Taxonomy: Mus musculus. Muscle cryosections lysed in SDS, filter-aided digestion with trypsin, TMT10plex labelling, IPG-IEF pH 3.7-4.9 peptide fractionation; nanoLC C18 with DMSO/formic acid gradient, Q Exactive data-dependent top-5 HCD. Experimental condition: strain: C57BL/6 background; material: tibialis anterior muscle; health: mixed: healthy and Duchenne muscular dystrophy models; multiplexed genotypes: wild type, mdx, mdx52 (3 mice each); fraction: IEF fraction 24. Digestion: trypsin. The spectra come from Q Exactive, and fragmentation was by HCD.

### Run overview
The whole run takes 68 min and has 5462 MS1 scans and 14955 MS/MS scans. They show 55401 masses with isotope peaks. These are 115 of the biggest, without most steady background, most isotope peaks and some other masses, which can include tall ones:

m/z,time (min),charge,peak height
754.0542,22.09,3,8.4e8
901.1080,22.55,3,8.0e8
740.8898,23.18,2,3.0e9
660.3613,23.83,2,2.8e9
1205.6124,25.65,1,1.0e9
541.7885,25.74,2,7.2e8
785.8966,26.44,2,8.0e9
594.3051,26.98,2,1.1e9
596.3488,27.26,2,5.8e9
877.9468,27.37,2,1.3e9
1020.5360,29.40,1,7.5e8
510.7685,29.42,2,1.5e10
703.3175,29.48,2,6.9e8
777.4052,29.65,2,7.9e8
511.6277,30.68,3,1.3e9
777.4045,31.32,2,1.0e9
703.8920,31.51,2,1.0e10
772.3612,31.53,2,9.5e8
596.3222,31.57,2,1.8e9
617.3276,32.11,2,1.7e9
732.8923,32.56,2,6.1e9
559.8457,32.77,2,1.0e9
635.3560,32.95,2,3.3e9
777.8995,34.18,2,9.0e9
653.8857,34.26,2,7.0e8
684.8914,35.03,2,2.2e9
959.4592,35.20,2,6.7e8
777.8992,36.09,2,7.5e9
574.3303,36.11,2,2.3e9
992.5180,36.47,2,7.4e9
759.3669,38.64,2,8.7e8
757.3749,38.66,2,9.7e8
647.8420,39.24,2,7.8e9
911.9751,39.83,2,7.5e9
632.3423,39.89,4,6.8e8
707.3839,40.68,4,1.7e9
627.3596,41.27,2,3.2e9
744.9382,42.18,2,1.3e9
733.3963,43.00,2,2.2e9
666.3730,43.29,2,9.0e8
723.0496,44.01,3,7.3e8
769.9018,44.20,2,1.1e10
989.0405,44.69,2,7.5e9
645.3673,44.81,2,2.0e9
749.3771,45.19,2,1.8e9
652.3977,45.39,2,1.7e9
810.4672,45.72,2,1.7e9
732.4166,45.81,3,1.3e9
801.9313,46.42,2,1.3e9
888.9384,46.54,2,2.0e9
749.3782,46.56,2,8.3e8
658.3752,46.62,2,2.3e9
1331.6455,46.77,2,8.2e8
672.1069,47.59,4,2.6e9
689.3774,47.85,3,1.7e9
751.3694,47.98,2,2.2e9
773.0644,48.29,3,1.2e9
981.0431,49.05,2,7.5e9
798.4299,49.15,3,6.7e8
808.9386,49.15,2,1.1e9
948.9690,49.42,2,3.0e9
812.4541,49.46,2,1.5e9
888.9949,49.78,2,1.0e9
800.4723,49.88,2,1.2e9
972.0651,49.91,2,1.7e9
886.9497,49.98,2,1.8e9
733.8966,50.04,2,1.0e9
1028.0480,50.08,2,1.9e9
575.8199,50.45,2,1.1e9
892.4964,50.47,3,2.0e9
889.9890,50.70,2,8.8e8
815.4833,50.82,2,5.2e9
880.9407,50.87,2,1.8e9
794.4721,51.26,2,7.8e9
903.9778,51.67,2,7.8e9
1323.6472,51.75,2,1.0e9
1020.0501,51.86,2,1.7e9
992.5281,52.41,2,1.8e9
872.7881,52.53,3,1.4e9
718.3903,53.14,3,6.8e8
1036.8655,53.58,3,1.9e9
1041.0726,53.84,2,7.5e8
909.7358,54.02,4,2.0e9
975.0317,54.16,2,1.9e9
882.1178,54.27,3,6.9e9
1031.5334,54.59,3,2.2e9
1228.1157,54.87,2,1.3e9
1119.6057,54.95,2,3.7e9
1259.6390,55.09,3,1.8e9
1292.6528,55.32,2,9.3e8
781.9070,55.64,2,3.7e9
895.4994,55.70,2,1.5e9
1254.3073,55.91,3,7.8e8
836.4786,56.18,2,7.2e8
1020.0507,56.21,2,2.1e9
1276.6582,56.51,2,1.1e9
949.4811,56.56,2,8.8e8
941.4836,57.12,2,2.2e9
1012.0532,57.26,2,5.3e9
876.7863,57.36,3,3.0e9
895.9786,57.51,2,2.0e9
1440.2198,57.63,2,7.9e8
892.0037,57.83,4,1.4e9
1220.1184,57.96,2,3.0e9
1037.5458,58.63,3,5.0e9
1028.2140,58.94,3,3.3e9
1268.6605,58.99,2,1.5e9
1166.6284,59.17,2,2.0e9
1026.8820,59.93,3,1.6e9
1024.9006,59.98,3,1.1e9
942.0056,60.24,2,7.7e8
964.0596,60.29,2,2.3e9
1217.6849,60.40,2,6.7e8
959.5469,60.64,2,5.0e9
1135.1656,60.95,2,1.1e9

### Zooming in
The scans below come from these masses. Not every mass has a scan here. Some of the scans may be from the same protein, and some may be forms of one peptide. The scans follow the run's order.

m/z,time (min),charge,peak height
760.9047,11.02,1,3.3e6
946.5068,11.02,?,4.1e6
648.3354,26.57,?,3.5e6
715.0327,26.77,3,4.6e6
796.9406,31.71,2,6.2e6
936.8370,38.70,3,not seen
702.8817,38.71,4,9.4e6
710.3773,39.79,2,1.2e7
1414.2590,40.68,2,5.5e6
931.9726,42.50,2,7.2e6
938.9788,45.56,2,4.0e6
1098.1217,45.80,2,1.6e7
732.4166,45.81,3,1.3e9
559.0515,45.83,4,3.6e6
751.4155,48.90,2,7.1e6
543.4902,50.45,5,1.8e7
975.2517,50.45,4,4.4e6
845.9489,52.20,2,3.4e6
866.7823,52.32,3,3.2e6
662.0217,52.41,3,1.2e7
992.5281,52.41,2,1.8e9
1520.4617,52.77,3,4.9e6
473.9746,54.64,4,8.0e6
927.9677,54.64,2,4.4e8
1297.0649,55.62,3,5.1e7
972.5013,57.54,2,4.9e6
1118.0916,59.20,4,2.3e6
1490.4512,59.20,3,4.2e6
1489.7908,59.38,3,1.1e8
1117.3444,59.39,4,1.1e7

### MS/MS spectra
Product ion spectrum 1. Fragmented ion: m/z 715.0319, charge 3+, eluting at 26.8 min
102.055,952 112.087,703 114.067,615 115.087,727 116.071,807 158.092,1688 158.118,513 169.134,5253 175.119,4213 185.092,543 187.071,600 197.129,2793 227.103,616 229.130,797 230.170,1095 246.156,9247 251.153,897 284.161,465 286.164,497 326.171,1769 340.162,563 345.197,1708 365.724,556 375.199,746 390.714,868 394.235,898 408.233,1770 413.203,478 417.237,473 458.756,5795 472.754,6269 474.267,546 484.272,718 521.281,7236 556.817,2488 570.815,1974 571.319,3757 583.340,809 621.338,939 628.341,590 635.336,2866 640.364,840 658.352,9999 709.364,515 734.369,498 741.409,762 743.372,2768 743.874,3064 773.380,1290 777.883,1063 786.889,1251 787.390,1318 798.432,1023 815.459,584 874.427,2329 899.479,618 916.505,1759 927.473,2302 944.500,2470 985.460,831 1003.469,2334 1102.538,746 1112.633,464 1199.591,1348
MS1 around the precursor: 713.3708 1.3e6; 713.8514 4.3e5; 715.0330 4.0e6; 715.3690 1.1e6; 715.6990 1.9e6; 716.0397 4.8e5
Peptide call: [+229.1629]-N[+0.9840]RVGTGEPVETDSPVEAR, 99%
Source protein: Titin (Ttn, A2ASS6)
Peaks accounted for: {"102.055": "imm. E", "112.087": "imm. R-NH3", "158.092": "y1-NH3", "169.134": "int(PV-CO)", "175.119": "y1", "185.092": "int(SP)", "187.071": "int(GE)", "197.129": "int(PV)", "227.103": "int(EP)", "229.130": "y2-NH3", "230.170": "whole tag", "246.156": "y2", "251.153": "b2^2+", "284.161": "int(SPV)", "286.164": "y5^2+", "326.171": "int(EPV)", "345.197": "b1", "375.199": "y3", "408.233": "b6^2+", "413.203": "int(SPVE)", "472.754": "b7^2+", "474.267": "y4", "484.272": "b2-NH3", "521.281": "b8^2+", "570.815": "b9^2+", "571.319": "y5", "583.340": "b3-NH3", "635.336": "b10^2+", "640.364": "b4-NH3", "658.352": "y6", "709.364": "prec-NH3^3+", "734.369": "b12-H2O^2+", "741.409": "b5-NH3", "743.372": "b12^2+", "743.874": "b12^2+ M+1", "773.380": "y7", "777.883": "b13-H2O^2+", "786.889": "b13^2+", "787.390": "b13^2+ M+1", "798.432": "b6-NH3", "815.459": "b6", "874.427": "y8", "916.505": "a7", "927.473": "b7-NH3", "944.500": "b7", "985.460": "y9-H2O", "1003.469": "y9", "1102.538": "y10", "1199.591": "y11"}

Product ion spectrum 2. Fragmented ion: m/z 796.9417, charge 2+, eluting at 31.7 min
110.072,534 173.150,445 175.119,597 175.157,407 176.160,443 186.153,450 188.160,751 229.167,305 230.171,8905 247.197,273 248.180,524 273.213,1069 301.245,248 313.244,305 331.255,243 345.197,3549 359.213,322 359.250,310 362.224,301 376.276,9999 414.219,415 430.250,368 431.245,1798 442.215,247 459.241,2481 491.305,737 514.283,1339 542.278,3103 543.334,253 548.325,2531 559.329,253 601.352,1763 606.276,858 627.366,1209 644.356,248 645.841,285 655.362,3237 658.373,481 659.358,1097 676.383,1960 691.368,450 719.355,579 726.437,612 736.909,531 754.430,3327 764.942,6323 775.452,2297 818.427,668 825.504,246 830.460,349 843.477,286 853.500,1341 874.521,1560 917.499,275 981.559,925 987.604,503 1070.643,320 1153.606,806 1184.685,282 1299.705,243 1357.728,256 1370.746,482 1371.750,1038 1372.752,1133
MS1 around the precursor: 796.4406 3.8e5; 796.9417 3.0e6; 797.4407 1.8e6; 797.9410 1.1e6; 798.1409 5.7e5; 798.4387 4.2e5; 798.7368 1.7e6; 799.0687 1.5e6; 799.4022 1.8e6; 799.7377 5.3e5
Peptide call: [+229.1629]-N[+0.9840]NM[+15.9949]IVVQGDK[+229.1629], 98%
Source protein: Titin (Ttn, A2ASS6)
Peaks accounted for: {"230.171": "whole tag", "345.197": "b1", "359.250": "y1-NH3", "376.276": "y1", "431.245": "a2", "442.215": "b2-NH3", "459.241": "b2", "491.305": "y2", "542.278": "b3-CH4SO", "548.325": "y3", "606.276": "b3", "655.362": "b4-CH4SO", "658.373": "y4-H2O", "659.358": "y4-NH3", "676.383": "y4", "691.368": "a4", "719.355": "b4", "754.430": "b5-CH4SO", "764.942": "prec-CH4SO^2+", "775.452": "y5", "818.427": "b5", "853.500": "b6-CH4SO", "874.521": "y6", "917.499": "b6", "981.559": "b7-CH4SO", "987.604": "y7", "1070.643": "y8-CH4SO", "1153.606": "b9-CH4SO", "1184.685": "y9-CH4SO"}

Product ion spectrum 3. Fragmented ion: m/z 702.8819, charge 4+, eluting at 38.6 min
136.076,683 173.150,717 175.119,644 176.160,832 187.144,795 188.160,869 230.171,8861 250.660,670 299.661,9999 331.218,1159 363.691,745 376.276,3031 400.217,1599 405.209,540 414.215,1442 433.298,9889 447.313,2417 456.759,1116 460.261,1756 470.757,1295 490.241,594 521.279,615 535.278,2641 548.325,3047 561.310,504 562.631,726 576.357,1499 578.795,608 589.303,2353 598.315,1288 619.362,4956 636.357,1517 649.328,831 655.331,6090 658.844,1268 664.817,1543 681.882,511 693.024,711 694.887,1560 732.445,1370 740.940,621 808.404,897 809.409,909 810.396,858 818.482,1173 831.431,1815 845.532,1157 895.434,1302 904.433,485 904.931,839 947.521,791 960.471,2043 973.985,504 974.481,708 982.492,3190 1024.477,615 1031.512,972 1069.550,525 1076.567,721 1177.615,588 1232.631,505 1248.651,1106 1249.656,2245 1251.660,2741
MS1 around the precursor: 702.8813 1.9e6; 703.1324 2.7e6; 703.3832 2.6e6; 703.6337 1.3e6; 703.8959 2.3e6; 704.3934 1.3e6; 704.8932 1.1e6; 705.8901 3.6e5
Peptide call: [+229.1629]-RD[-18.0106]DQTLESGDK[+229.1629]YDIIADGK[+229.1629], 45% or [+229.1629]-RDD[-18.0106]QTLESGDK[+229.1629]YDIIADGK[+229.1629], 45%
Source protein: Titin (Ttn, A2ASS6)
Fragments explained for the leading candidate: {"136.076": "imm. Y", "230.171": "whole tag", "299.661": "b3^2+", "363.691": "b4^2+", "376.276": "y1", "405.209": "b5-H2O^2+", "414.215": "b5^2+", "433.298": "y2", "470.757": "b6^2+", "535.278": "b7^2+", "548.325": "y3", "562.631": "b11^3+", "578.795": "b8^2+", "598.315": "b3", "619.362": "y4", "636.357": "int(DK[+229.1629]Y)", "655.331": "b13^3+", "664.817": "b10^2+", "693.024": "b14^3+", "732.445": "y5", "740.940": "y9^2+", "809.409": "b5-H2O", "810.396": "b5-NH3", "845.532": "y6", "973.985": "b13-NH3^2+", "974.481": "b13-NH3^2+ M+1", "982.492": "b13^2+", "1069.550": "b7"}

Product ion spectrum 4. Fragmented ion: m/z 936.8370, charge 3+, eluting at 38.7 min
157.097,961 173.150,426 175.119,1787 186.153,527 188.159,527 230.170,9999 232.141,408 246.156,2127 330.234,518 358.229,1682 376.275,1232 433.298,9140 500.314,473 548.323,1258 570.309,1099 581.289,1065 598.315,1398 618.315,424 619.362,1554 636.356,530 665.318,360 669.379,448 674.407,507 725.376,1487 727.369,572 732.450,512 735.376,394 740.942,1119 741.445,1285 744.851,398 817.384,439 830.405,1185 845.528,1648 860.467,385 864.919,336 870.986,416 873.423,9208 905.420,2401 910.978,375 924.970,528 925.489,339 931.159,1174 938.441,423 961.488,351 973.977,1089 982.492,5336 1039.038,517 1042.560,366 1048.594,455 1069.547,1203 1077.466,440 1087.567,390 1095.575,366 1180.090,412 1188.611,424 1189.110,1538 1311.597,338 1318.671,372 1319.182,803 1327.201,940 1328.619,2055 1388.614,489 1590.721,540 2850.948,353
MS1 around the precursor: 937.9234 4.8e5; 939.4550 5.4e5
Peptide call: [+229.1629]-RD[-18.0106]DQTLESGDK[+229.1629]YDIIADGK[+229.1629], 45% or [+229.1629]-RDD[-18.0106]QTLESGDK[+229.1629]YDIIADGK[+229.1629], 45%
Source protein: Titin (Ttn, A2ASS6)
Fragments explained for the leading candidate: {"230.170": "whole tag", "376.275": "y1", "433.298": "y2", "548.323": "y3", "581.289": "b3-NH3", "598.315": "b3", "619.362": "y4", "636.356": "int(DK[+229.1629]Y)", "732.450": "y5", "740.942": "y9^2+", "741.445": "y9^2+ M+1", "845.528": "y6", "924.970": "b12^2+", "931.159": "prec-NH3^3+", "973.977": "b13-NH3^2+", "982.492": "b13^2+", "1039.038": "b14^2+", "1069.547": "b7", "1095.575": "b15^2+", "1180.090": "b17-NH3^2+", "1188.611": "b17^2+", "1311.597": "b10-NH3", "1328.619": "b10"}

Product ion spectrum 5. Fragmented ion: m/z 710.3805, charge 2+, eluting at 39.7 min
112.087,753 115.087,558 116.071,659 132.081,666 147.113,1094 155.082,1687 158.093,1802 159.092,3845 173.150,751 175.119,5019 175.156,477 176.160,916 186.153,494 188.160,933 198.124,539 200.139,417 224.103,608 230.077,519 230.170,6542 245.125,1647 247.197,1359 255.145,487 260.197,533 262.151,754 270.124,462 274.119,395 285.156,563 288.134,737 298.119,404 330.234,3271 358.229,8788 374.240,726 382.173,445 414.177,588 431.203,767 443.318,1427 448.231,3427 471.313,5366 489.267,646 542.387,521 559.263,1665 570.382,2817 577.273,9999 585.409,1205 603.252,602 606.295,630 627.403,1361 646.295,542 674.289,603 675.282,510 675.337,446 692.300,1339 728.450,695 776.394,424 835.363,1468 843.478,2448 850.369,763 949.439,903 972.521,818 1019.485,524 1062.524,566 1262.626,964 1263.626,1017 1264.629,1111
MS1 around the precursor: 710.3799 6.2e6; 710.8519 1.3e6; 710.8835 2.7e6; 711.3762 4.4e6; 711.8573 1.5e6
Peptide call: [+229.1629]-QLVGTN[+0.9840]EWSR, 90%
Source protein: Titin (Ttn, A2ASS6)
Peaks accounted for: {"112.087": "imm. R-NH3", "158.093": "y1-NH3", "159.092": "imm. W", "175.119": "y1", "230.170": "whole tag", "245.125": "y2-NH3", "262.151": "y2", "274.119": "int(WS)", "330.234": "a1", "358.229": "b1", "431.203": "y3-NH3", "443.318": "a2", "448.231": "y3", "471.313": "b2", "542.387": "a3", "559.263": "y4-H2O", "570.382": "b3", "577.273": "y4", "627.403": "b4", "674.289": "y5-H2O", "692.300": "y5", "728.450": "b5", "843.478": "b6", "850.369": "y7", "949.439": "y8", "972.521": "b7", "1062.524": "y9"}

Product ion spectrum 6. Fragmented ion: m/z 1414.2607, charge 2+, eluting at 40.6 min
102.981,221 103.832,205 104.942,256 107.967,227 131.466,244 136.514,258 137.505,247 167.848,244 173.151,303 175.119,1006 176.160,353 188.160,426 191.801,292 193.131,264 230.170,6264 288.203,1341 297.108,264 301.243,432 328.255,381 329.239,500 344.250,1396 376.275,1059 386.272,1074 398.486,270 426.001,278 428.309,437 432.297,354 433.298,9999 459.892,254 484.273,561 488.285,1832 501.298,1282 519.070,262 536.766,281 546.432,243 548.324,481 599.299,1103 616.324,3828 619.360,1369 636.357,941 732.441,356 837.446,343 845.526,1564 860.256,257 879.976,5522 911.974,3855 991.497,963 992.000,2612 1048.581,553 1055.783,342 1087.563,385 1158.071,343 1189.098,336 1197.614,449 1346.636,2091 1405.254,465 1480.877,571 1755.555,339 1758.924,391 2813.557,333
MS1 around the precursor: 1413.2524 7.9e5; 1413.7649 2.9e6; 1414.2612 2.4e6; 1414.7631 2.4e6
Peptide call: [+229.1629]-RDDQTLESGDK[+229.1629]YDIIADGK[+229.1629] isolated at M+1, 99%
Source protein: Titin (Ttn, A2ASS6)
Peaks accounted for: {"230.170": "whole tag", "376.275": "y1", "386.272": "b1", "433.298": "y2", "484.273": "b2-NH3", "501.298": "b2", "548.324": "y3", "599.299": "b3-NH3", "616.324": "b3", "619.360": "y4", "636.357": "int(DK[+229.1629]Y)", "732.441": "y5", "845.526": "y6", "991.497": "b13^2+", "992.000": "b13^2+ M+1", "1087.563": "b7", "1189.098": "b17-NH3^2+", "1197.614": "b17^2+", "1346.636": "b10", "1405.254": "prec-NH3^2+", "1480.877": "y9"}

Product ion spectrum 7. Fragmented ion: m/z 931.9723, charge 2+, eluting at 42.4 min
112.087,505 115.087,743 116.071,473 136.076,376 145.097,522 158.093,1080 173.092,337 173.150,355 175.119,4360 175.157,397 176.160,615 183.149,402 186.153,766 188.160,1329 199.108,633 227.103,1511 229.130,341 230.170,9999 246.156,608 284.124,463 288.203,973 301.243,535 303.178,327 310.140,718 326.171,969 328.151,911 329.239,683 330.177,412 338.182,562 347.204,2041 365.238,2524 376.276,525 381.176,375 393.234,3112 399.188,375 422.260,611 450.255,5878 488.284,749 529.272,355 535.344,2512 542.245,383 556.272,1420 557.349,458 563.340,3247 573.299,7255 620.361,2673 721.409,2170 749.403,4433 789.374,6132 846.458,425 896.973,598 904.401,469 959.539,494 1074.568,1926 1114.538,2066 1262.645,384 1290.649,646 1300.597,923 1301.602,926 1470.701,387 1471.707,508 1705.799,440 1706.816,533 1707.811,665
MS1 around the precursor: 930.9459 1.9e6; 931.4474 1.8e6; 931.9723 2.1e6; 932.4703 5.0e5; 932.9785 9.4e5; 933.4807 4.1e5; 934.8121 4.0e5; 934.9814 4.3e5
Peptide call: [+229.1629]-YGIGEPLDSEPETAR, 99%
Source protein: Titin (Ttn, A2ASS6)
Peaks accounted for: {"112.087": "imm. R-NH3", "136.076": "imm. Y", "145.097": "int(TA-CO)", "158.093": "y1-NH3", "173.092": "int(TA)", "175.119": "y1", "199.108": "int(EP-CO)", "227.103": "int(EP)", "229.130": "y2-NH3", "230.170": "whole tag", "246.156": "y2", "284.124": "int(GEP)", "310.140": "int(PET-H2O)", "326.171": "int(PLD)", "328.151": "int(PET)", "330.177": "y3-NH3", "347.204": "y3", "365.238": "a1", "393.234": "b1", "399.188": "int(PETA)", "422.260": "a2", "450.255": "b2", "535.344": "a3", "542.245": "int(PLDSE)", "556.272": "y5-NH3", "563.340": "b3", "573.299": "y5", "620.361": "b4", "721.409": "a5", "749.403": "b5", "789.374": "y7", "846.458": "b6", "904.401": "y8", "959.539": "b7", "1074.568": "b8", "1114.538": "y10", "1262.645": "a10", "1290.649": "b10", "1300.597": "y12", "1301.602": "y12 M+1", "1470.701": "y14", "1471.707": "y14 M+1"}

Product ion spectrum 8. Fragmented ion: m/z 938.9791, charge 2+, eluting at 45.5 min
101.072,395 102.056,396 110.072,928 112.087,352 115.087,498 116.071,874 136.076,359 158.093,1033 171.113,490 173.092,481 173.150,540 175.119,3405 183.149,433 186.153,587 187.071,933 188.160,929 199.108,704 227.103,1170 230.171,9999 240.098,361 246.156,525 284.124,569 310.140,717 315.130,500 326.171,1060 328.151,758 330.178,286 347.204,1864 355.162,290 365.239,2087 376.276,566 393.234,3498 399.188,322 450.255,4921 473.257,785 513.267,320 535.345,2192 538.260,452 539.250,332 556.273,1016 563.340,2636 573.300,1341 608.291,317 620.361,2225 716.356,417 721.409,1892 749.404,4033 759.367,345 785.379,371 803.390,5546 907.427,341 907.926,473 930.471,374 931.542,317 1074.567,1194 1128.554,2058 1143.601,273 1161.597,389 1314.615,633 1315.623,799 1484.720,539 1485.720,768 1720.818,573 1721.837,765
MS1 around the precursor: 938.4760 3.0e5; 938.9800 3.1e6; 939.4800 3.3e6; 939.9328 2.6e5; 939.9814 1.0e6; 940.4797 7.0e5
Relative to scan 7, the neutral mass is about 14.01 Da heavier. The peaks in common include scan 7's b3, b4, b5, b8, y1, y2, y3 and y5. Moved by the same mass: that scan's y7 to 803.390, y10 to 1128.554, y12 to 1314.615, y14 to 1484.720.
Peptide call: [+229.1629]-YGIGEPLDSE[+14.0157]PETAR, 90%
Source protein: Titin (Ttn, A2ASS6)
Peaks accounted for: {"102.056": "imm. E", "112.087": "imm. R-NH3", "136.076": "imm. Y", "158.093": "y1-NH3", "171.113": "int(GI)", "173.092": "int(TA)", "175.119": "y1", "187.071": "int(GE)", "199.108": "int(EP-CO)", "227.103": "int(EP)", "230.171": "whole tag", "246.156": "y2", "284.124": "int(GEP)", "310.140": "int(SE[+14.0157]P-H2O)", "326.171": "int(PLD)", "328.151": "int(SE[+14.0157]P)", "330.178": "y3-NH3", "347.204": "y3", "365.239": "a1", "393.234": "b1", "399.188": "int(PETA)", "450.255": "b2", "535.345": "a3", "556.273": "y5-NH3", "563.340": "b3", "573.300": "y5", "620.361": "b4", "716.356": "y6", "721.409": "a5", "749.404": "b5", "785.379": "y7-H2O", "803.390": "y7", "930.471": "prec-NH3^2+", "1074.567": "b8", "1128.554": "y10", "1161.597": "b9", "1314.615": "y12", "1315.623": "y12 M+1", "1484.720": "y14", "1485.720": "y14 M+1"}

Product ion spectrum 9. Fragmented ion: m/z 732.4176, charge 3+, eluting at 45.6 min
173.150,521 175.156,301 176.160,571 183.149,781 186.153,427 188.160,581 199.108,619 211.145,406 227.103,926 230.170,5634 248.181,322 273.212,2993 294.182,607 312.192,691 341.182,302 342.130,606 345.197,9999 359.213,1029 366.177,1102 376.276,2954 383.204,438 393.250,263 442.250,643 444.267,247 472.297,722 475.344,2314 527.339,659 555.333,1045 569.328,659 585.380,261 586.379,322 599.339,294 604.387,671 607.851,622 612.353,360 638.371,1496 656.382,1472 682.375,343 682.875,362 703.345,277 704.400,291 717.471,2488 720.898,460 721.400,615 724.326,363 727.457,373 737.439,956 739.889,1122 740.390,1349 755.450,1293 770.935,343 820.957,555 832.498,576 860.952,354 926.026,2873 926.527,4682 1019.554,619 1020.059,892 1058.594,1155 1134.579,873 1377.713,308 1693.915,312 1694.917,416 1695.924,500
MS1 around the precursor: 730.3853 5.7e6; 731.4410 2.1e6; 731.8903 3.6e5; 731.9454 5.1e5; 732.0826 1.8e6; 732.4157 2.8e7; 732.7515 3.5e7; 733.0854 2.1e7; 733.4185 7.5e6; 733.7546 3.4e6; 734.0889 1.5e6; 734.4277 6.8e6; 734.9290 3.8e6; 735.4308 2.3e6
Peptide call: [+229.1629]-DPITVPERPEDLEVK[+229.1629], 99%
Source protein: Titin (Ttn, A2ASS6)
Peaks accounted for: {"183.149": "int(PI-CO)", "199.108": "int(PE-CO)", "211.145": "int(PI)", "227.103": "int(PE)", "230.170": "whole tag", "294.182": "y3-NH3^2+", "312.192": "int(PIT)", "342.130": "int(PED)", "345.197": "b1", "376.276": "y1", "383.204": "int(PER)", "442.250": "b2", "475.344": "y2", "527.339": "a3", "555.333": "b3", "569.328": "b8^2+", "586.379": "y3-H2O", "599.339": "y8-NH3^2+", "604.387": "y3", "607.851": "y8^2+", "638.371": "b4-H2O", "656.382": "b4", "682.375": "b10^2+", "682.875": "b10^2+ M+1", "717.471": "y4", "720.898": "y10^2+", "721.400": "y10^2+ M+1", "724.326": "int(PERPED)", "727.457": "a5", "737.439": "b5-H2O", "739.889": "b11^2+", "740.390": "b11^2+ M+1", "755.450": "b5", "820.957": "y12^2+", "832.498": "y5", "860.952": "b13^2+", "926.026": "y14^2+", "926.527": "y14^2+ M+1", "1058.594": "y7"}

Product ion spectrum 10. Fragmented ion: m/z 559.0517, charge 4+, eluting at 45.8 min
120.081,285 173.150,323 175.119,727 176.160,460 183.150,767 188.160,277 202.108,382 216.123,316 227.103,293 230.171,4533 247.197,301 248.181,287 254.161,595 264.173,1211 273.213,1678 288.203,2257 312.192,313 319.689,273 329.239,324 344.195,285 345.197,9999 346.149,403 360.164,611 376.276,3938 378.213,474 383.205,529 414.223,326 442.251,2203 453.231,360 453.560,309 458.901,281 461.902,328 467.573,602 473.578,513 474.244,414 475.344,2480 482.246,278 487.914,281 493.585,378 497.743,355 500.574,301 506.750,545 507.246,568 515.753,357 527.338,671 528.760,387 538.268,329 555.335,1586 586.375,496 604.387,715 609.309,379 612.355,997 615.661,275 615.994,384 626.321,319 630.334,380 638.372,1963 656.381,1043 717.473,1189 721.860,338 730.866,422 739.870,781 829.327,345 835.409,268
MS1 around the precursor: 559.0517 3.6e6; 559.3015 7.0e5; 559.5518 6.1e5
Compared with scan 9, this peptide measures about 37.95 Da heavier. Shared peaks include that scan's b1, b2, b3, b4, y1, y2, y3 and y4. Shifted by that mass, divided by the ion's charge: scan 9's y10^2+ to 739.870.
Peptide call: [+229.1629]-DPITVPERPEDLEVK[+229.1629] with a calcium ion in place of two protons (+37.947 Da); the site is not settled, 90%
Source protein: Titin (Ttn, A2ASS6)
Peaks accounted for: {"227.103": "int(PE)", "230.171": "whole tag", "254.161": "int(RP)", "312.192": "int(PIT)", "345.197": "b1", "376.276": "y1", "383.205": "int(PER)", "442.251": "b2", "475.344": "y2", "493.585": "y10^3+", "527.338": "a3", "555.335": "b3", "586.375": "y3-H2O", "604.387": "y3", "630.334": "y14^3+", "638.372": "b4-H2O", "656.381": "b4", "717.473": "y4", "730.866": "y10-H2O^2+", "739.870": "y10^2+"}

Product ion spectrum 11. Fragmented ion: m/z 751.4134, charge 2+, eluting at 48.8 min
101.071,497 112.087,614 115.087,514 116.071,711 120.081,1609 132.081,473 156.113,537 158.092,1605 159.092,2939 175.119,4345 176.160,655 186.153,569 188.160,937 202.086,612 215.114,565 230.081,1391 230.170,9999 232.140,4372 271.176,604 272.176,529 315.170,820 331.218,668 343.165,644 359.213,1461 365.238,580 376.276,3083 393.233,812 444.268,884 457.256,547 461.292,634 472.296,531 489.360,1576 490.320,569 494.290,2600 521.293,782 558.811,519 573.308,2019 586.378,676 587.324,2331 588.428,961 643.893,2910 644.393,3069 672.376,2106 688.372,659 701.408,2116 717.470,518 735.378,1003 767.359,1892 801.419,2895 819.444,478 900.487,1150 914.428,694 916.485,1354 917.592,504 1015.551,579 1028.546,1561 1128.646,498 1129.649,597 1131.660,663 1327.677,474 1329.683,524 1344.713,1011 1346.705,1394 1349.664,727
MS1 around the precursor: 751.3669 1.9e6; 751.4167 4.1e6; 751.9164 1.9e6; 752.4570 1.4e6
Peptide call: [+229.1629]-DK[+100.0160]VEVQWLR, 90%
Source protein: Titin (Ttn, A2ASS6)
Peaks accounted for: {"101.071": "imm. Q", "112.087": "imm. R-NH3", "158.092": "y1-NH3", "159.092": "imm. W", "175.119": "y1", "230.170": "whole tag", "271.176": "y2-NH3", "457.256": "y3-NH3", "573.308": "b2", "672.376": "b3", "701.408": "y5", "801.419": "b4", "900.487": "b5", "1028.546": "b6"}

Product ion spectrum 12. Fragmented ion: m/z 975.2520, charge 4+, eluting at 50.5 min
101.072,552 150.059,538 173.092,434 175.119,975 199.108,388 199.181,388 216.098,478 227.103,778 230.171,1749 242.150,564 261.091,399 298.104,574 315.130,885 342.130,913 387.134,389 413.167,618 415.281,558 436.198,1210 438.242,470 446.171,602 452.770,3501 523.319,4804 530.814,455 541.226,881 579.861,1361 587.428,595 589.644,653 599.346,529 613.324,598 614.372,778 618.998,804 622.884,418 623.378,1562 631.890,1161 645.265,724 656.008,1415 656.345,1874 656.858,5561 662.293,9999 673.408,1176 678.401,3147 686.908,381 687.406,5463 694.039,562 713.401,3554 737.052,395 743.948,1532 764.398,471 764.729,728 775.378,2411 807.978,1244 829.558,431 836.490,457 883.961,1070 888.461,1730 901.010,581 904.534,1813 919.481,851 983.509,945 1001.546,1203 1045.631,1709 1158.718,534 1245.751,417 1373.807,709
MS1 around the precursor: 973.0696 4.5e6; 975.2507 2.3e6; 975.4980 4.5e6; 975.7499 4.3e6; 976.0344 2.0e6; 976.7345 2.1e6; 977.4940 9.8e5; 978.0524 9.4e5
Peptide call: [+229.1629]-AMK[+229.1629]DGVHDIPEDAQLETAENSSVIIIPEC[+57.0215]TR isolated at M+1, 90%
Source protein: Titin (Ttn, A2ASS6)
Peaks accounted for: {"101.072": "imm. Q", "173.092": "int(TA)", "175.119": "y1", "199.108": "int(PE-CO)", "227.103": "int(PE)", "230.171": "whole tag", "242.150": "int(QL)", "315.130": "int(DAQ)", "342.130": "int(PED)", "387.134": "int(PEC[+57.0215])", "413.167": "int(PEDA)", "436.198": "y3", "438.242": "b8^3+", "452.770": "b4^2+", "530.814": "b6^2+", "541.226": "int(PEDAQ)", "589.644": "b12^3+", "599.346": "b7^2+", "613.324": "b13^3+", "645.265": "y5-NH3", "656.008": "b14^3+", "656.345": "b14^3+ M+1", "656.858": "b8^2+", "662.293": "y5", "713.401": "b9^2+", "775.378": "y6", "883.961": "b12^2+", "888.461": "y7", "904.534": "b4", "919.481": "b13^2+", "983.509": "b14^2+", "1001.546": "y8"}

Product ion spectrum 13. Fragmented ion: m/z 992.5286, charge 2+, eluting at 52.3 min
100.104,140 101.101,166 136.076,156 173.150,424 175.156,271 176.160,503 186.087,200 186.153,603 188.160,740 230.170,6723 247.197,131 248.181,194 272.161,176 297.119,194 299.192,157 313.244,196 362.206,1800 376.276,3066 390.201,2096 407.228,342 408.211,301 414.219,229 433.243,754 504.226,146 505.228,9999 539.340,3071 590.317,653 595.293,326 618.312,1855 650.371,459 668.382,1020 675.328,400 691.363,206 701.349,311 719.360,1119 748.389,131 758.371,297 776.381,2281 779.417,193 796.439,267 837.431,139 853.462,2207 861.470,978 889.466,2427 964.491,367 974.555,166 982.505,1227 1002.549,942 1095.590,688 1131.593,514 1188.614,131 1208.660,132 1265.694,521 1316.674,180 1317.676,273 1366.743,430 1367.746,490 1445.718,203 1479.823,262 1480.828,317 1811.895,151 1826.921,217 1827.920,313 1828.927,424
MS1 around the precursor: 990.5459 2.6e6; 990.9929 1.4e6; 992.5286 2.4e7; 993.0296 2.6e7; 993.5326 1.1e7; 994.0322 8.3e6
Peptide call: [+229.1629]-C[+57.0215]DITGLIEGQEYK[+229.1629], 99%
Source protein: Titin (Ttn, A2ASS6)
Peaks accounted for: {"136.076": "imm. Y", "186.087": "int(GQ)", "230.170": "whole tag", "272.161": "int(ITG)", "362.206": "a1", "376.276": "y1", "390.201": "b1", "505.228": "b2", "539.340": "y2", "590.317": "a3", "618.312": "b3", "650.371": "y3-H2O", "668.382": "y3", "691.363": "a4", "701.349": "b4-H2O", "719.360": "b4", "748.389": "a5", "758.371": "b5-H2O", "776.381": "b5", "779.417": "y4-NH3", "796.439": "y4", "853.462": "y5", "861.470": "a6", "889.466": "b6", "964.491": "y6-H2O", "974.555": "a7", "982.505": "y6", "1002.549": "b7", "1095.590": "y7", "1131.593": "b8", "1188.614": "b9", "1265.694": "y9", "1316.674": "b10", "1317.676": "b10 M+1", "1366.743": "y10", "1367.746": "y10 M+1", "1445.718": "b11", "1479.823": "y11", "1480.828": "y11 M+1"}

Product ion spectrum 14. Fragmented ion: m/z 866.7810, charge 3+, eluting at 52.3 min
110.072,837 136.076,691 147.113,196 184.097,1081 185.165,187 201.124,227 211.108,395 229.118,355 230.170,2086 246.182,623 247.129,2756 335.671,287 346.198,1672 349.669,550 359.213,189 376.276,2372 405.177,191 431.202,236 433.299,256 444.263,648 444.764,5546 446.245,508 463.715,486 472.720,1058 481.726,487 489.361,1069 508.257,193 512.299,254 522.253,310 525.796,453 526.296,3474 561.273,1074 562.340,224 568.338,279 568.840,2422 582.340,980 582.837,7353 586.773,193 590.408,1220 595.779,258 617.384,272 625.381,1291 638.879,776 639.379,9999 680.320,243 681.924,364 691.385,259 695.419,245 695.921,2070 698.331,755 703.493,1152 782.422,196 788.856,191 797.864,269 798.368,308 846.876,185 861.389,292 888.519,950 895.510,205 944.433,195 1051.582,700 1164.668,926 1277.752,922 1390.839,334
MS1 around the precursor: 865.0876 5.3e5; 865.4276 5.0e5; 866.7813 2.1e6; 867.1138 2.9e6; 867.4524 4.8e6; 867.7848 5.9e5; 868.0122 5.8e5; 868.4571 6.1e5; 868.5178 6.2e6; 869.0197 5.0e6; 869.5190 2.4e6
Peptide call: no confident match

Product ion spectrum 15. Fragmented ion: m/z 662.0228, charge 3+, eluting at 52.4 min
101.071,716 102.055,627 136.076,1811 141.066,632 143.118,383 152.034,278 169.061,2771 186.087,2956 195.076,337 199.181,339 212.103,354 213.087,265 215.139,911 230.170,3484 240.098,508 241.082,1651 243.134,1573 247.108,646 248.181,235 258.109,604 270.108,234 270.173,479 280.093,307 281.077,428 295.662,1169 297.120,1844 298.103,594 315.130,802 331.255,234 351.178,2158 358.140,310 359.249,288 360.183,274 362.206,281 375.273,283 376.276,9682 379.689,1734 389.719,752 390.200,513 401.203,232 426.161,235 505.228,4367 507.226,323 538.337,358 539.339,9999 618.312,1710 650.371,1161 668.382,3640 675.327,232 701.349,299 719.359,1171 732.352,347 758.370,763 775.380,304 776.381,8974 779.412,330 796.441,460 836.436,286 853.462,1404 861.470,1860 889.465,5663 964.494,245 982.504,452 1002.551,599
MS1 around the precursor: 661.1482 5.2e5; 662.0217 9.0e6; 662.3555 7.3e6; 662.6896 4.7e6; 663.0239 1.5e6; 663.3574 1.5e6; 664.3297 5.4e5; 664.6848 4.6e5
Same neutral mass as scan 13, in a different charge state and at about the same time. The peaks in common include scan 13's b6, b7, y1, y2, y3, y4, y5 and y6.
Peptide call: [+229.1629]-C[+57.0215]DITGLIEGQEYK[+229.1629], 99%
Source protein: Titin (Ttn, A2ASS6)
Peaks accounted for: {"101.071": "imm. Q", "102.055": "imm. E", "136.076": "imm. Y", "186.087": "int(GQ)", "215.139": "int(IT)", "230.170": "whole tag", "240.098": "int(QE-H2O)", "243.134": "int(IE)", "258.109": "int(QE)", "270.173": "y2^2+", "297.120": "int(EGQ-H2O)", "315.130": "int(EGQ)", "359.249": "y1-NH3", "362.206": "a1", "376.276": "y1", "389.719": "y4-H2O^2+", "390.200": "b1", "505.228": "b2", "539.339": "y2", "618.312": "b3", "650.371": "y3-H2O", "668.382": "y3", "701.349": "b4-H2O", "719.359": "b4", "758.370": "b5-H2O", "776.381": "b5", "779.412": "y4-NH3", "796.441": "y4", "836.436": "y5-NH3", "853.462": "y5", "861.470": "a6", "889.465": "b6", "964.494": "y6-H2O", "982.504": "y6", "1002.551": "b7"}

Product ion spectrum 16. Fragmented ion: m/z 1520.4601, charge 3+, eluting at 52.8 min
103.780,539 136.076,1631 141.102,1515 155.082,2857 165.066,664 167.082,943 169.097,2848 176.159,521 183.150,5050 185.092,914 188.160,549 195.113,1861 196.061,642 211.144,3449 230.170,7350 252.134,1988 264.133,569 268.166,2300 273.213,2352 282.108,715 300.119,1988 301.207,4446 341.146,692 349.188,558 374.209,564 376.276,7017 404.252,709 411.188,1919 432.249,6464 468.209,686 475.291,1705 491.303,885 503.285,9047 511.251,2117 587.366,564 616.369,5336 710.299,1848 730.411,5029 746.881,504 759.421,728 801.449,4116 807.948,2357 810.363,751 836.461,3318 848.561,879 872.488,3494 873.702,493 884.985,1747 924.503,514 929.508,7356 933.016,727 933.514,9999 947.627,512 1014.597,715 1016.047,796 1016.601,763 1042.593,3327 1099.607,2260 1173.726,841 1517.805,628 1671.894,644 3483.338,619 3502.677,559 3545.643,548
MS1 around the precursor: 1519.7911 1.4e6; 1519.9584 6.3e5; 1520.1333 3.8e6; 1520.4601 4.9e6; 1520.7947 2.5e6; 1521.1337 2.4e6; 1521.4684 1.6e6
Peptide call: [+229.1629]-AMAINAAGIGPPSEPSDPAVAGDPIYPPGPPSC[+57.0215]PEVK[+229.1629]DK[+229.1629] isolated at M+2, 99%
Source protein: Titin (Ttn, A2ASS6)
Peaks accounted for: {"136.076": "imm. Y", "141.102": "int(PA-CO)", "155.082": "int(GP)", "167.082": "int(PS-H2O)", "169.097": "int(PA)", "183.150": "int(PI-CO)", "185.092": "int(PS)", "195.113": "int(PP)", "211.144": "int(PI)", "230.170": "whole tag", "252.134": "int(GPP)", "268.166": "int(IGP)", "273.213": "a1", "282.108": "int(PSD-H2O)", "300.119": "int(PSD)", "301.207": "b1", "341.146": "int(AGDP)", "349.188": "int(PPGP)", "374.209": "int(PIY)", "376.276": "y1", "404.252": "a2", "411.188": "int(PPSE)", "432.249": "b2", "468.209": "int(PSDPA)", "475.291": "a3", "491.303": "y2", "503.285": "b3", "511.251": "int(PAVAGD)", "587.366": "y6^2+", "616.369": "b4", "730.411": "b5", "759.421": "y9^2+", "801.449": "b6", "807.948": "y10^2+", "836.461": "y11^2+", "848.561": "y3", "872.488": "b7", "884.985": "y12^2+", "924.503": "y13-H2O^2+", "929.508": "b8", "933.514": "y13^2+", "947.627": "y4", "1014.597": "a9", "1042.593": "b9", "1099.607": "b10", "1173.726": "y6"}

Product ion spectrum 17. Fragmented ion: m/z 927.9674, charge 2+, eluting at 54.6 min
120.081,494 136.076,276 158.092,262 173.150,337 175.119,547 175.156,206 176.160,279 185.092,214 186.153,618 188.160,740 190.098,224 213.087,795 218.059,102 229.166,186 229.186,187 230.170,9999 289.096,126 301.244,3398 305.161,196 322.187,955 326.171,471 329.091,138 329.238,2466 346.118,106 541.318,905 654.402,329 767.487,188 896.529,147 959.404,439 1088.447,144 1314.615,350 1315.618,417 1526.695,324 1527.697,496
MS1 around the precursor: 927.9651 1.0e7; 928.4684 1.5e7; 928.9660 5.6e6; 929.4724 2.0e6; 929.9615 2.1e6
Peptide call: [+229.1629]-VPDLLEGC[+57.0215]QYEFR, 99%
Source protein: Titin (Ttn, A2ASS6)
Peaks accounted for: {"120.081": "imm. F", "136.076": "imm. Y", "158.092": "y1-NH3", "175.119": "y1", "185.092": "int(PD-CO)", "213.087": "int(PD)", "218.059": "int(GC[+57.0215])", "230.170": "whole tag", "289.096": "int(C[+57.0215]Q)", "301.244": "a1", "305.161": "y2-NH3", "322.187": "y2", "326.171": "int(PDL)", "329.238": "b1", "346.118": "int(GC[+57.0215]Q)", "541.318": "b3", "654.402": "b4", "767.487": "b5", "896.529": "b6", "959.404": "y7", "1088.447": "y8", "1314.615": "y10", "1315.618": "y10 M+1", "1526.695": "y12", "1527.697": "y12 M+1"}

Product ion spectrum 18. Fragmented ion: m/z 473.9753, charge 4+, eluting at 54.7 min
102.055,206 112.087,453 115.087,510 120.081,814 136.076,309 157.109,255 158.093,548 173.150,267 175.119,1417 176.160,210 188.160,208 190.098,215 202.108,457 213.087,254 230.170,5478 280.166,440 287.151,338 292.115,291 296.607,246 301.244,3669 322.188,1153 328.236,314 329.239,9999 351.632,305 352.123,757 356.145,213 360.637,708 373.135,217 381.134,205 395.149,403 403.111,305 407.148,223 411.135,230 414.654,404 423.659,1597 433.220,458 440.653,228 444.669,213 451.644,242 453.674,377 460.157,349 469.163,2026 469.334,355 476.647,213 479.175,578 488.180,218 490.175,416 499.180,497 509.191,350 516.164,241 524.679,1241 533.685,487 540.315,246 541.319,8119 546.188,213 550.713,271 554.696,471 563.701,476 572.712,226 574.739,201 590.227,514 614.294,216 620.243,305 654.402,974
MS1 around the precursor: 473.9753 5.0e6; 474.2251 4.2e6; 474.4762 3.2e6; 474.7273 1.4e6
Relative to scan 17, this peptide measures about 37.95 Da heavier. Recurring here: scan 17's b1, b3, b4, y1 and y2.
Peptide call: [+229.1629]-VPDLLEGC[+57.0215]QYEFR plus a calcium ion in place of two protons (+37.947 Da), site not determined, 90%
Source protein: Titin (Ttn, A2ASS6)
Peaks accounted for: {"102.055": "imm. E", "112.087": "imm. R-NH3", "120.081": "imm. F", "136.076": "imm. Y", "157.109": "y1-H2O", "158.093": "y1-NH3", "175.119": "y1", "213.087": "int(PD)", "230.170": "whole tag", "301.244": "a1", "322.188": "y2", "329.239": "b1", "490.175": "y7-H2O^2+", "499.180": "y7^2+", "541.319": "b3", "554.696": "y8-H2O^2+", "563.701": "y8^2+", "620.243": "y9^2+", "654.402": "b4"}

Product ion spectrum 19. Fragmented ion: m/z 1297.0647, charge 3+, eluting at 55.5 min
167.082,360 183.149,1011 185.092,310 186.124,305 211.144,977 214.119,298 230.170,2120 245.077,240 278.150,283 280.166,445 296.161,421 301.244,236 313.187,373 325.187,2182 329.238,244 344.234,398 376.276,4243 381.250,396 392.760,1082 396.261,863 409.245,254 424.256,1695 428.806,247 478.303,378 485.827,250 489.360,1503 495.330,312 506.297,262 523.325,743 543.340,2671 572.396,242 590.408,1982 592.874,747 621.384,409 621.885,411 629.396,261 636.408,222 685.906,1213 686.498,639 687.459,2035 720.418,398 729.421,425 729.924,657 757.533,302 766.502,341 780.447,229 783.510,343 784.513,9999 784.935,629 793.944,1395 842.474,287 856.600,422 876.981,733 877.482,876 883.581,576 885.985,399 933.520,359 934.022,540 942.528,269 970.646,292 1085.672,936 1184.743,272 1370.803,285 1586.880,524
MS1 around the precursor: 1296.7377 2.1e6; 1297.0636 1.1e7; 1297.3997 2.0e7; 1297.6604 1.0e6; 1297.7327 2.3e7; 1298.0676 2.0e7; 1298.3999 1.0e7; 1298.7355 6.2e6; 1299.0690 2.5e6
Peptide call: [+229.1629]-VK[+229.1629]AVNDVGESEPSLPLNVVIQDDEVPPTIK[+229.1629], 99%
Source protein: Titin (Ttn, A2ASS6)
Peaks accounted for: {"167.082": "int(PS-H2O)", "183.149": "int(LP-CO)", "185.092": "int(PS)", "186.124": "int(VN-CO)", "211.144": "int(LP)", "214.119": "int(VN)", "230.170": "whole tag", "245.077": "int(DE)", "278.150": "int(PPT-H2O)", "296.161": "int(PPT)", "301.244": "a1", "313.187": "int(NVV)", "325.187": "int(PLN)", "329.238": "b1", "344.234": "y4^2+", "376.276": "y1", "392.760": "y5^2+", "409.245": "int(PPTI)", "424.256": "int(PLNV)", "428.806": "b4^2+", "485.827": "b5^2+", "489.360": "y2", "523.325": "int(PLNVV)", "543.340": "b6^2+", "572.396": "y3-H2O", "590.408": "y3", "592.874": "b7^2+", "621.384": "b8^2+", "621.885": "b8^2+ M+1", "636.408": "int(PLNVVI)", "685.906": "b9^2+", "686.498": "b2", "687.459": "y4", "720.418": "b10-H2O^2+", "729.421": "b10^2+", "729.924": "b10^2+ M+1", "757.533": "b3", "766.502": "y5-H2O", "784.513": "y5", "784.935": "b11-H2O^2+", "793.944": "b11^2+", "842.474": "b12^2+", "856.600": "b4", "876.981": "b13-H2O^2+", "877.482": "b13-H2O^2+ M+1", "883.581": "y6", "885.985": "b13^2+", "933.520": "b14-H2O^2+", "934.022": "b14-NH3^2+", "942.528": "b14^2+", "970.646": "b5", "1085.672": "b6", "1184.743": "b7", "1370.803": "b9", "1586.880": "b11"}

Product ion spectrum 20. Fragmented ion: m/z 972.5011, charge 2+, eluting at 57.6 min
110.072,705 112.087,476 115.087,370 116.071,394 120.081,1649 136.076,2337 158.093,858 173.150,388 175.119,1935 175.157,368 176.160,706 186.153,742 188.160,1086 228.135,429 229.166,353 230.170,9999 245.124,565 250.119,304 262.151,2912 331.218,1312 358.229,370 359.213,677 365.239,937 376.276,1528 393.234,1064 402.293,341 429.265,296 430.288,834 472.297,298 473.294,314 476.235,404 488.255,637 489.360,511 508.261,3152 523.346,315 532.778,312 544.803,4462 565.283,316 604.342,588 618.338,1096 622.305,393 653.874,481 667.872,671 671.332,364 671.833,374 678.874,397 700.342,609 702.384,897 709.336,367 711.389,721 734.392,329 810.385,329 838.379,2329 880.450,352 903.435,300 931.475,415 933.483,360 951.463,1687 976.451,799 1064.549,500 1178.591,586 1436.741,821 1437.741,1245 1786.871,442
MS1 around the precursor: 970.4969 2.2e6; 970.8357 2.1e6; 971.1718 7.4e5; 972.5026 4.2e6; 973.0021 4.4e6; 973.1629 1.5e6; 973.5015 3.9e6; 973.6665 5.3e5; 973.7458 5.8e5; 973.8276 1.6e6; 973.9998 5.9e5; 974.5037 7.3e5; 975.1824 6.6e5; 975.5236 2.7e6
Peptide call: [+229.1629]-YDGGSEIINYVLESR, 99%
Source protein: Titin (Ttn, A2ASS6)
Peaks accounted for: {"112.087": "imm. R-NH3", "136.076": "imm. Y", "158.093": "y1-NH3", "175.119": "y1", "228.135": "int(IN)", "230.170": "whole tag", "245.124": "y2-NH3", "262.151": "y2", "365.239": "a1", "393.234": "b1", "508.261": "b2", "565.283": "b3", "618.338": "y10^2+", "622.305": "b4", "709.336": "b5", "810.385": "a6", "838.379": "b6", "880.450": "y7", "951.463": "b7", "1064.549": "b8", "1178.591": "b9", "1436.741": "y13", "1437.741": "y13 M+1"}

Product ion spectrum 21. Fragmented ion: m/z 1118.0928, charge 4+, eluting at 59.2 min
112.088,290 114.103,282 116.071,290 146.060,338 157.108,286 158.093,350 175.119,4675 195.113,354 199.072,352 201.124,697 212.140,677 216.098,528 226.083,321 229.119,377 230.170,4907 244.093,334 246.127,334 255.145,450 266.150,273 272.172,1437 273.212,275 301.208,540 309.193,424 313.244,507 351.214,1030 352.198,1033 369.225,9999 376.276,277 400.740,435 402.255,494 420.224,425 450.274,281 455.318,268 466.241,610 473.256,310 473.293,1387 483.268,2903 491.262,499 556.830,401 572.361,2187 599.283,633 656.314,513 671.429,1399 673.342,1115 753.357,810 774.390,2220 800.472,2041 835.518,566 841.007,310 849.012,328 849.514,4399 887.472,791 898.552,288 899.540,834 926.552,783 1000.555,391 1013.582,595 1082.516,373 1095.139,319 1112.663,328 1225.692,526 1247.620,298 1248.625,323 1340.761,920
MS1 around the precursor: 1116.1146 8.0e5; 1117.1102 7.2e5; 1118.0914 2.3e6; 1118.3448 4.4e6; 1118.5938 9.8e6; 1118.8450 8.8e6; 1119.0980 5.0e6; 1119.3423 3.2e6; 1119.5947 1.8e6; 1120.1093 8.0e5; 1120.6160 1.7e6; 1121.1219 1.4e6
Peptide call: [+229.1629]-ATAVVEVNVLDK[+229.1629]PGPPAAFDITDVTNESC[+57.0215]LLTW[+3.9949]NPPR, 90%
Source protein: Titin (Ttn, A2ASS6)
Peaks accounted for: {"112.088": "imm. R-NH3", "157.108": "y1-H2O", "158.093": "y1-NH3", "175.119": "y1", "195.113": "int(PP)", "201.124": "int(VT)", "216.098": "int(TN)", "226.083": "int(NE-H2O)", "229.119": "int(VE)", "230.170": "whole tag", "244.093": "int(NE)", "255.145": "y2-NH3", "266.150": "int(PPA)", "272.172": "y2", "273.212": "a1", "301.208": "b1", "351.214": "y3-H2O", "352.198": "y3-NH3", "369.225": "y3", "402.255": "b2", "420.224": "int(PGPPA)", "455.318": "int(K[+229.1629]P)", "466.241": "y4-NH3", "473.293": "b3", "483.268": "y4", "491.262": "int(PGPPAA)", "572.361": "b4", "599.283": "int(PPAAFD)", "656.314": "y5-NH3", "671.429": "b5", "673.342": "y5", "774.390": "y6", "800.472": "b6", "841.007": "b12-NH3^2+", "849.514": "b12^2+", "887.472": "y7", "899.540": "b7", "926.552": "b14^2+", "1000.555": "y8", "1013.582": "b8", "1225.692": "b20^2+", "1247.620": "y10", "1248.625": "y10 M+1", "1340.761": "b11"}

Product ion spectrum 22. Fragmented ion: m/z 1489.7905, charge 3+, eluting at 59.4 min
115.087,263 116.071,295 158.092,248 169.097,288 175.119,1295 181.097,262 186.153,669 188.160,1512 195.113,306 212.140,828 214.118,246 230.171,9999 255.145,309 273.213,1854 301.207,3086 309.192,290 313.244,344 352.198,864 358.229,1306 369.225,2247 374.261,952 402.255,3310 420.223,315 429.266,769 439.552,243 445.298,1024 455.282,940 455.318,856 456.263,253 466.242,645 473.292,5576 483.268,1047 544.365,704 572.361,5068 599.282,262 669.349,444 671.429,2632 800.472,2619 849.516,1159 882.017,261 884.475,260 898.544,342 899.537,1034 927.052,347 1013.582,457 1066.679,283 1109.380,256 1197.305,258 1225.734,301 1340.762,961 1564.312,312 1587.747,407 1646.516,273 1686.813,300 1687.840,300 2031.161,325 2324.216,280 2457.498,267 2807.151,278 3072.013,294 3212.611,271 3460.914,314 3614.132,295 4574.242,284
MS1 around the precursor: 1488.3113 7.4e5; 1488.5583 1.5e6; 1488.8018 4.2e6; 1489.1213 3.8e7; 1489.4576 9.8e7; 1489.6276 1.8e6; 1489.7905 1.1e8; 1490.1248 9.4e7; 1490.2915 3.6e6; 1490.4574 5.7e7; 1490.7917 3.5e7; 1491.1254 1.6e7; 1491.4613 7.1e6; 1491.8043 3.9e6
Peptide call: [+229.1629]-ATAVVEVNVLDK[+229.1629]PGPPAAFDITDVTNESC[+57.0215]LLTWNPPR isolated at M+2, 90%
Source protein: Titin (Ttn, A2ASS6)
Peaks accounted for: {"158.092": "y1-NH3", "169.097": "int(PA)", "175.119": "y1", "195.113": "int(PP)", "214.118": "int(VN)", "230.171": "whole tag", "255.145": "y2-NH3", "273.213": "a1", "301.207": "b1", "352.198": "y3-NH3", "369.225": "y3", "374.261": "a2", "402.255": "b2", "420.223": "int(PGPPA)", "445.298": "a3", "455.282": "b3-H2O", "455.318": "int(K[+229.1629]P)", "466.242": "y4-NH3", "473.292": "b3", "483.268": "y4", "544.365": "a4", "572.361": "b4", "599.282": "int(PPAAFD)", "669.349": "y5", "671.429": "b5", "800.472": "b6", "849.516": "b12^2+", "899.537": "b7", "1013.582": "b8", "1225.734": "b10", "1340.762": "b11", "1587.747": "y13", "1686.813": "y14"}

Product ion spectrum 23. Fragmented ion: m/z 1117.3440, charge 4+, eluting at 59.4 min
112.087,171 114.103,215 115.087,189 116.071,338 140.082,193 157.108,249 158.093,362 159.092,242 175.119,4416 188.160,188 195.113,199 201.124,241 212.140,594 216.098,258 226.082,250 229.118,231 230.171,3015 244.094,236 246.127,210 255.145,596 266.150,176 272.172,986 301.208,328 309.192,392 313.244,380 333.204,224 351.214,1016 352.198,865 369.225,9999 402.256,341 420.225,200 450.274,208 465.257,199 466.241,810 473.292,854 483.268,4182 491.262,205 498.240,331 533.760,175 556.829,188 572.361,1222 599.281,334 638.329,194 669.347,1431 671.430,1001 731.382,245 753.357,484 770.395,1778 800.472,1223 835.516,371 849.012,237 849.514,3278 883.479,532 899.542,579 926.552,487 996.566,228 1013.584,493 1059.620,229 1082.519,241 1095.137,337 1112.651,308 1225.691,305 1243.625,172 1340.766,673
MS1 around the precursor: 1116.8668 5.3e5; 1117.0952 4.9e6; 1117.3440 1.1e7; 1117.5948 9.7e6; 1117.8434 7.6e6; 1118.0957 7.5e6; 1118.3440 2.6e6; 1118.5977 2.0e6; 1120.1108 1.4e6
Peptide call: [+229.1629]-ATAVVEVNVLDK[+229.1629]PGPPAAFDITDVTNESC[+57.0215]LLTWNPPR isolated at M+1, 95%
Source protein: Titin (Ttn, A2ASS6)
Peaks accounted for: {"112.087": "imm. R-NH3", "157.108": "y1-H2O", "158.093": "y1-NH3", "159.092": "imm. W", "175.119": "y1", "195.113": "int(PP)", "201.124": "int(VT)", "216.098": "int(TN)", "226.082": "int(NE-H2O)", "229.118": "int(VE)", "230.171": "whole tag", "244.094": "int(NE)", "255.145": "y2-NH3", "266.150": "int(PPA)", "272.172": "y2", "301.208": "b1", "351.214": "y3-H2O", "352.198": "y3-NH3", "369.225": "y3", "402.256": "b2", "420.225": "int(PGPPA)", "465.257": "y4-H2O", "466.241": "y4-NH3", "473.292": "b3", "483.268": "y4", "491.262": "int(PGPPAA)", "572.361": "b4", "599.281": "int(PPAAFD)", "669.347": "y5", "671.430": "b5", "770.395": "y6", "800.472": "b6", "849.514": "b12^2+", "883.479": "y7", "899.542": "b7", "926.552": "b14^2+", "996.566": "y8", "1013.584": "b8", "1112.651": "b9", "1225.691": "b20^2+", "1243.625": "y10", "1340.766": "b11"}

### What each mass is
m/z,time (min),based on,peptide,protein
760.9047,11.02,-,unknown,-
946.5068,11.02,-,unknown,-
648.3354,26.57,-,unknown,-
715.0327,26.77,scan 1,[+229.1629]-N[+0.9840]RVGTGEPVETDSPVEAR,Ttn
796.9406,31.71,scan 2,[+229.1629]-N[+0.9840]NM[+15.9949]IVVQGDK[+229.1629],Ttn
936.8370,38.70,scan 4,[+229.1629]-RD[-18.0106]DQTLESGDK[+229.1629]YDIIADGK[+229.1629] (site uncertain),Ttn
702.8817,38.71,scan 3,[+229.1629]-RD[-18.0106]DQTLESGDK[+229.1629]YDIIADGK[+229.1629] (site uncertain),Ttn
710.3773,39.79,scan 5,[+229.1629]-QLVGTN[+0.9840]EWSR,Ttn
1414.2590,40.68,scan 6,[+229.1629]-RDDQTLESGDK[+229.1629]YDIIADGK[+229.1629] isolated at M+1,Ttn
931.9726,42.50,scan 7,[+229.1629]-YGIGEPLDSEPETAR,Ttn
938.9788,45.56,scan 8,[+229.1629]-YGIGEPLDSE[+14.0157]PETAR,Ttn
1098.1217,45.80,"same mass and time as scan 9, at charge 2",[+229.1629]-DPITVPERPEDLEVK[+229.1629],Ttn
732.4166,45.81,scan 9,[+229.1629]-DPITVPERPEDLEVK[+229.1629],Ttn
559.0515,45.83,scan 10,"[+229.1629]-DPITVPERPEDLEVK[+229.1629] plus a calcium ion in place of two protons (+37.947 Da), site not determined",Ttn
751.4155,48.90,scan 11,[+229.1629]-DK[+100.0160]VEVQWLR,Ttn
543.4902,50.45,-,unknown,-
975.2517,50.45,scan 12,[+229.1629]-AMK[+229.1629]DGVHDIPEDAQLETAENSSVIIIPEC[+57.0215]TR isolated at M+1,Ttn
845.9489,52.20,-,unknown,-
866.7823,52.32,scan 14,unknown,-
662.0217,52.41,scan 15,[+229.1629]-C[+57.0215]DITGLIEGQEYK[+229.1629],Ttn
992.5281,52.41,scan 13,[+229.1629]-C[+57.0215]DITGLIEGQEYK[+229.1629],Ttn
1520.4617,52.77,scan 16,[+229.1629]-AMAINAAGIGPPSEPSDPAVAGDPIYPPGPPSC[+57.0215]PEVK[+229.1629]DK[+229.1629] isolated at M+2,Ttn
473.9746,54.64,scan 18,[+229.1629]-VPDLLEGC[+57.0215]QYEFR + a calcium ion in place of two protons (+37.947 Da) (site open),Ttn
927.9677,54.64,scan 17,[+229.1629]-VPDLLEGC[+57.0215]QYEFR,Ttn
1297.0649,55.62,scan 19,[+229.1629]-VK[+229.1629]AVNDVGESEPSLPLNVVIQDDEVPPTIK[+229.1629],Ttn
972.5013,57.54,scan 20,[+229.1629]-YDGGSEIINYVLESR,Ttn
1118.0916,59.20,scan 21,[+229.1629]-ATAVVEVNVLDK[+229.1629]PGPPAAFDITDVTNESC[+57.0215]LLTW[+3.9949]NPPR,Ttn
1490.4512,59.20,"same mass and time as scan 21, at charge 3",[+229.1629]-ATAVVEVNVLDK[+229.1629]PGPPAAFDITDVTNESC[+57.0215]LLTW[+3.9949]NPPR,Ttn
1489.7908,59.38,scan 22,[+229.1629]-ATAVVEVNVLDK[+229.1629]PGPPAAFDITDVTNESC[+57.0215]LLTWNPPR isolated at M+2,Ttn
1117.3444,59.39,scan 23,[+229.1629]-ATAVVEVNVLDK[+229.1629]PGPPAAFDITDVTNESC[+57.0215]LLTWNPPR isolated at M+1,Ttn

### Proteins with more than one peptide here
- Scans 1, 2, 3, 4, 5, 6, 7, 8, 9, 10, 11, 12, 13, 15, 16, 17, 18, 19, 20, 21, 22 and 23: 14 peptides of Titin (Ttn, A2ASS6). These scans cover residues 14375-14393, 14727-14745, 14957-14974, 15561-15597, 16830-16839, 17043-17055, 17158-17187, 17467-17505, 17642-17672, 18086-18100, 18501-18515, 18531-18545 and 18862-18874 of its 35213 residues.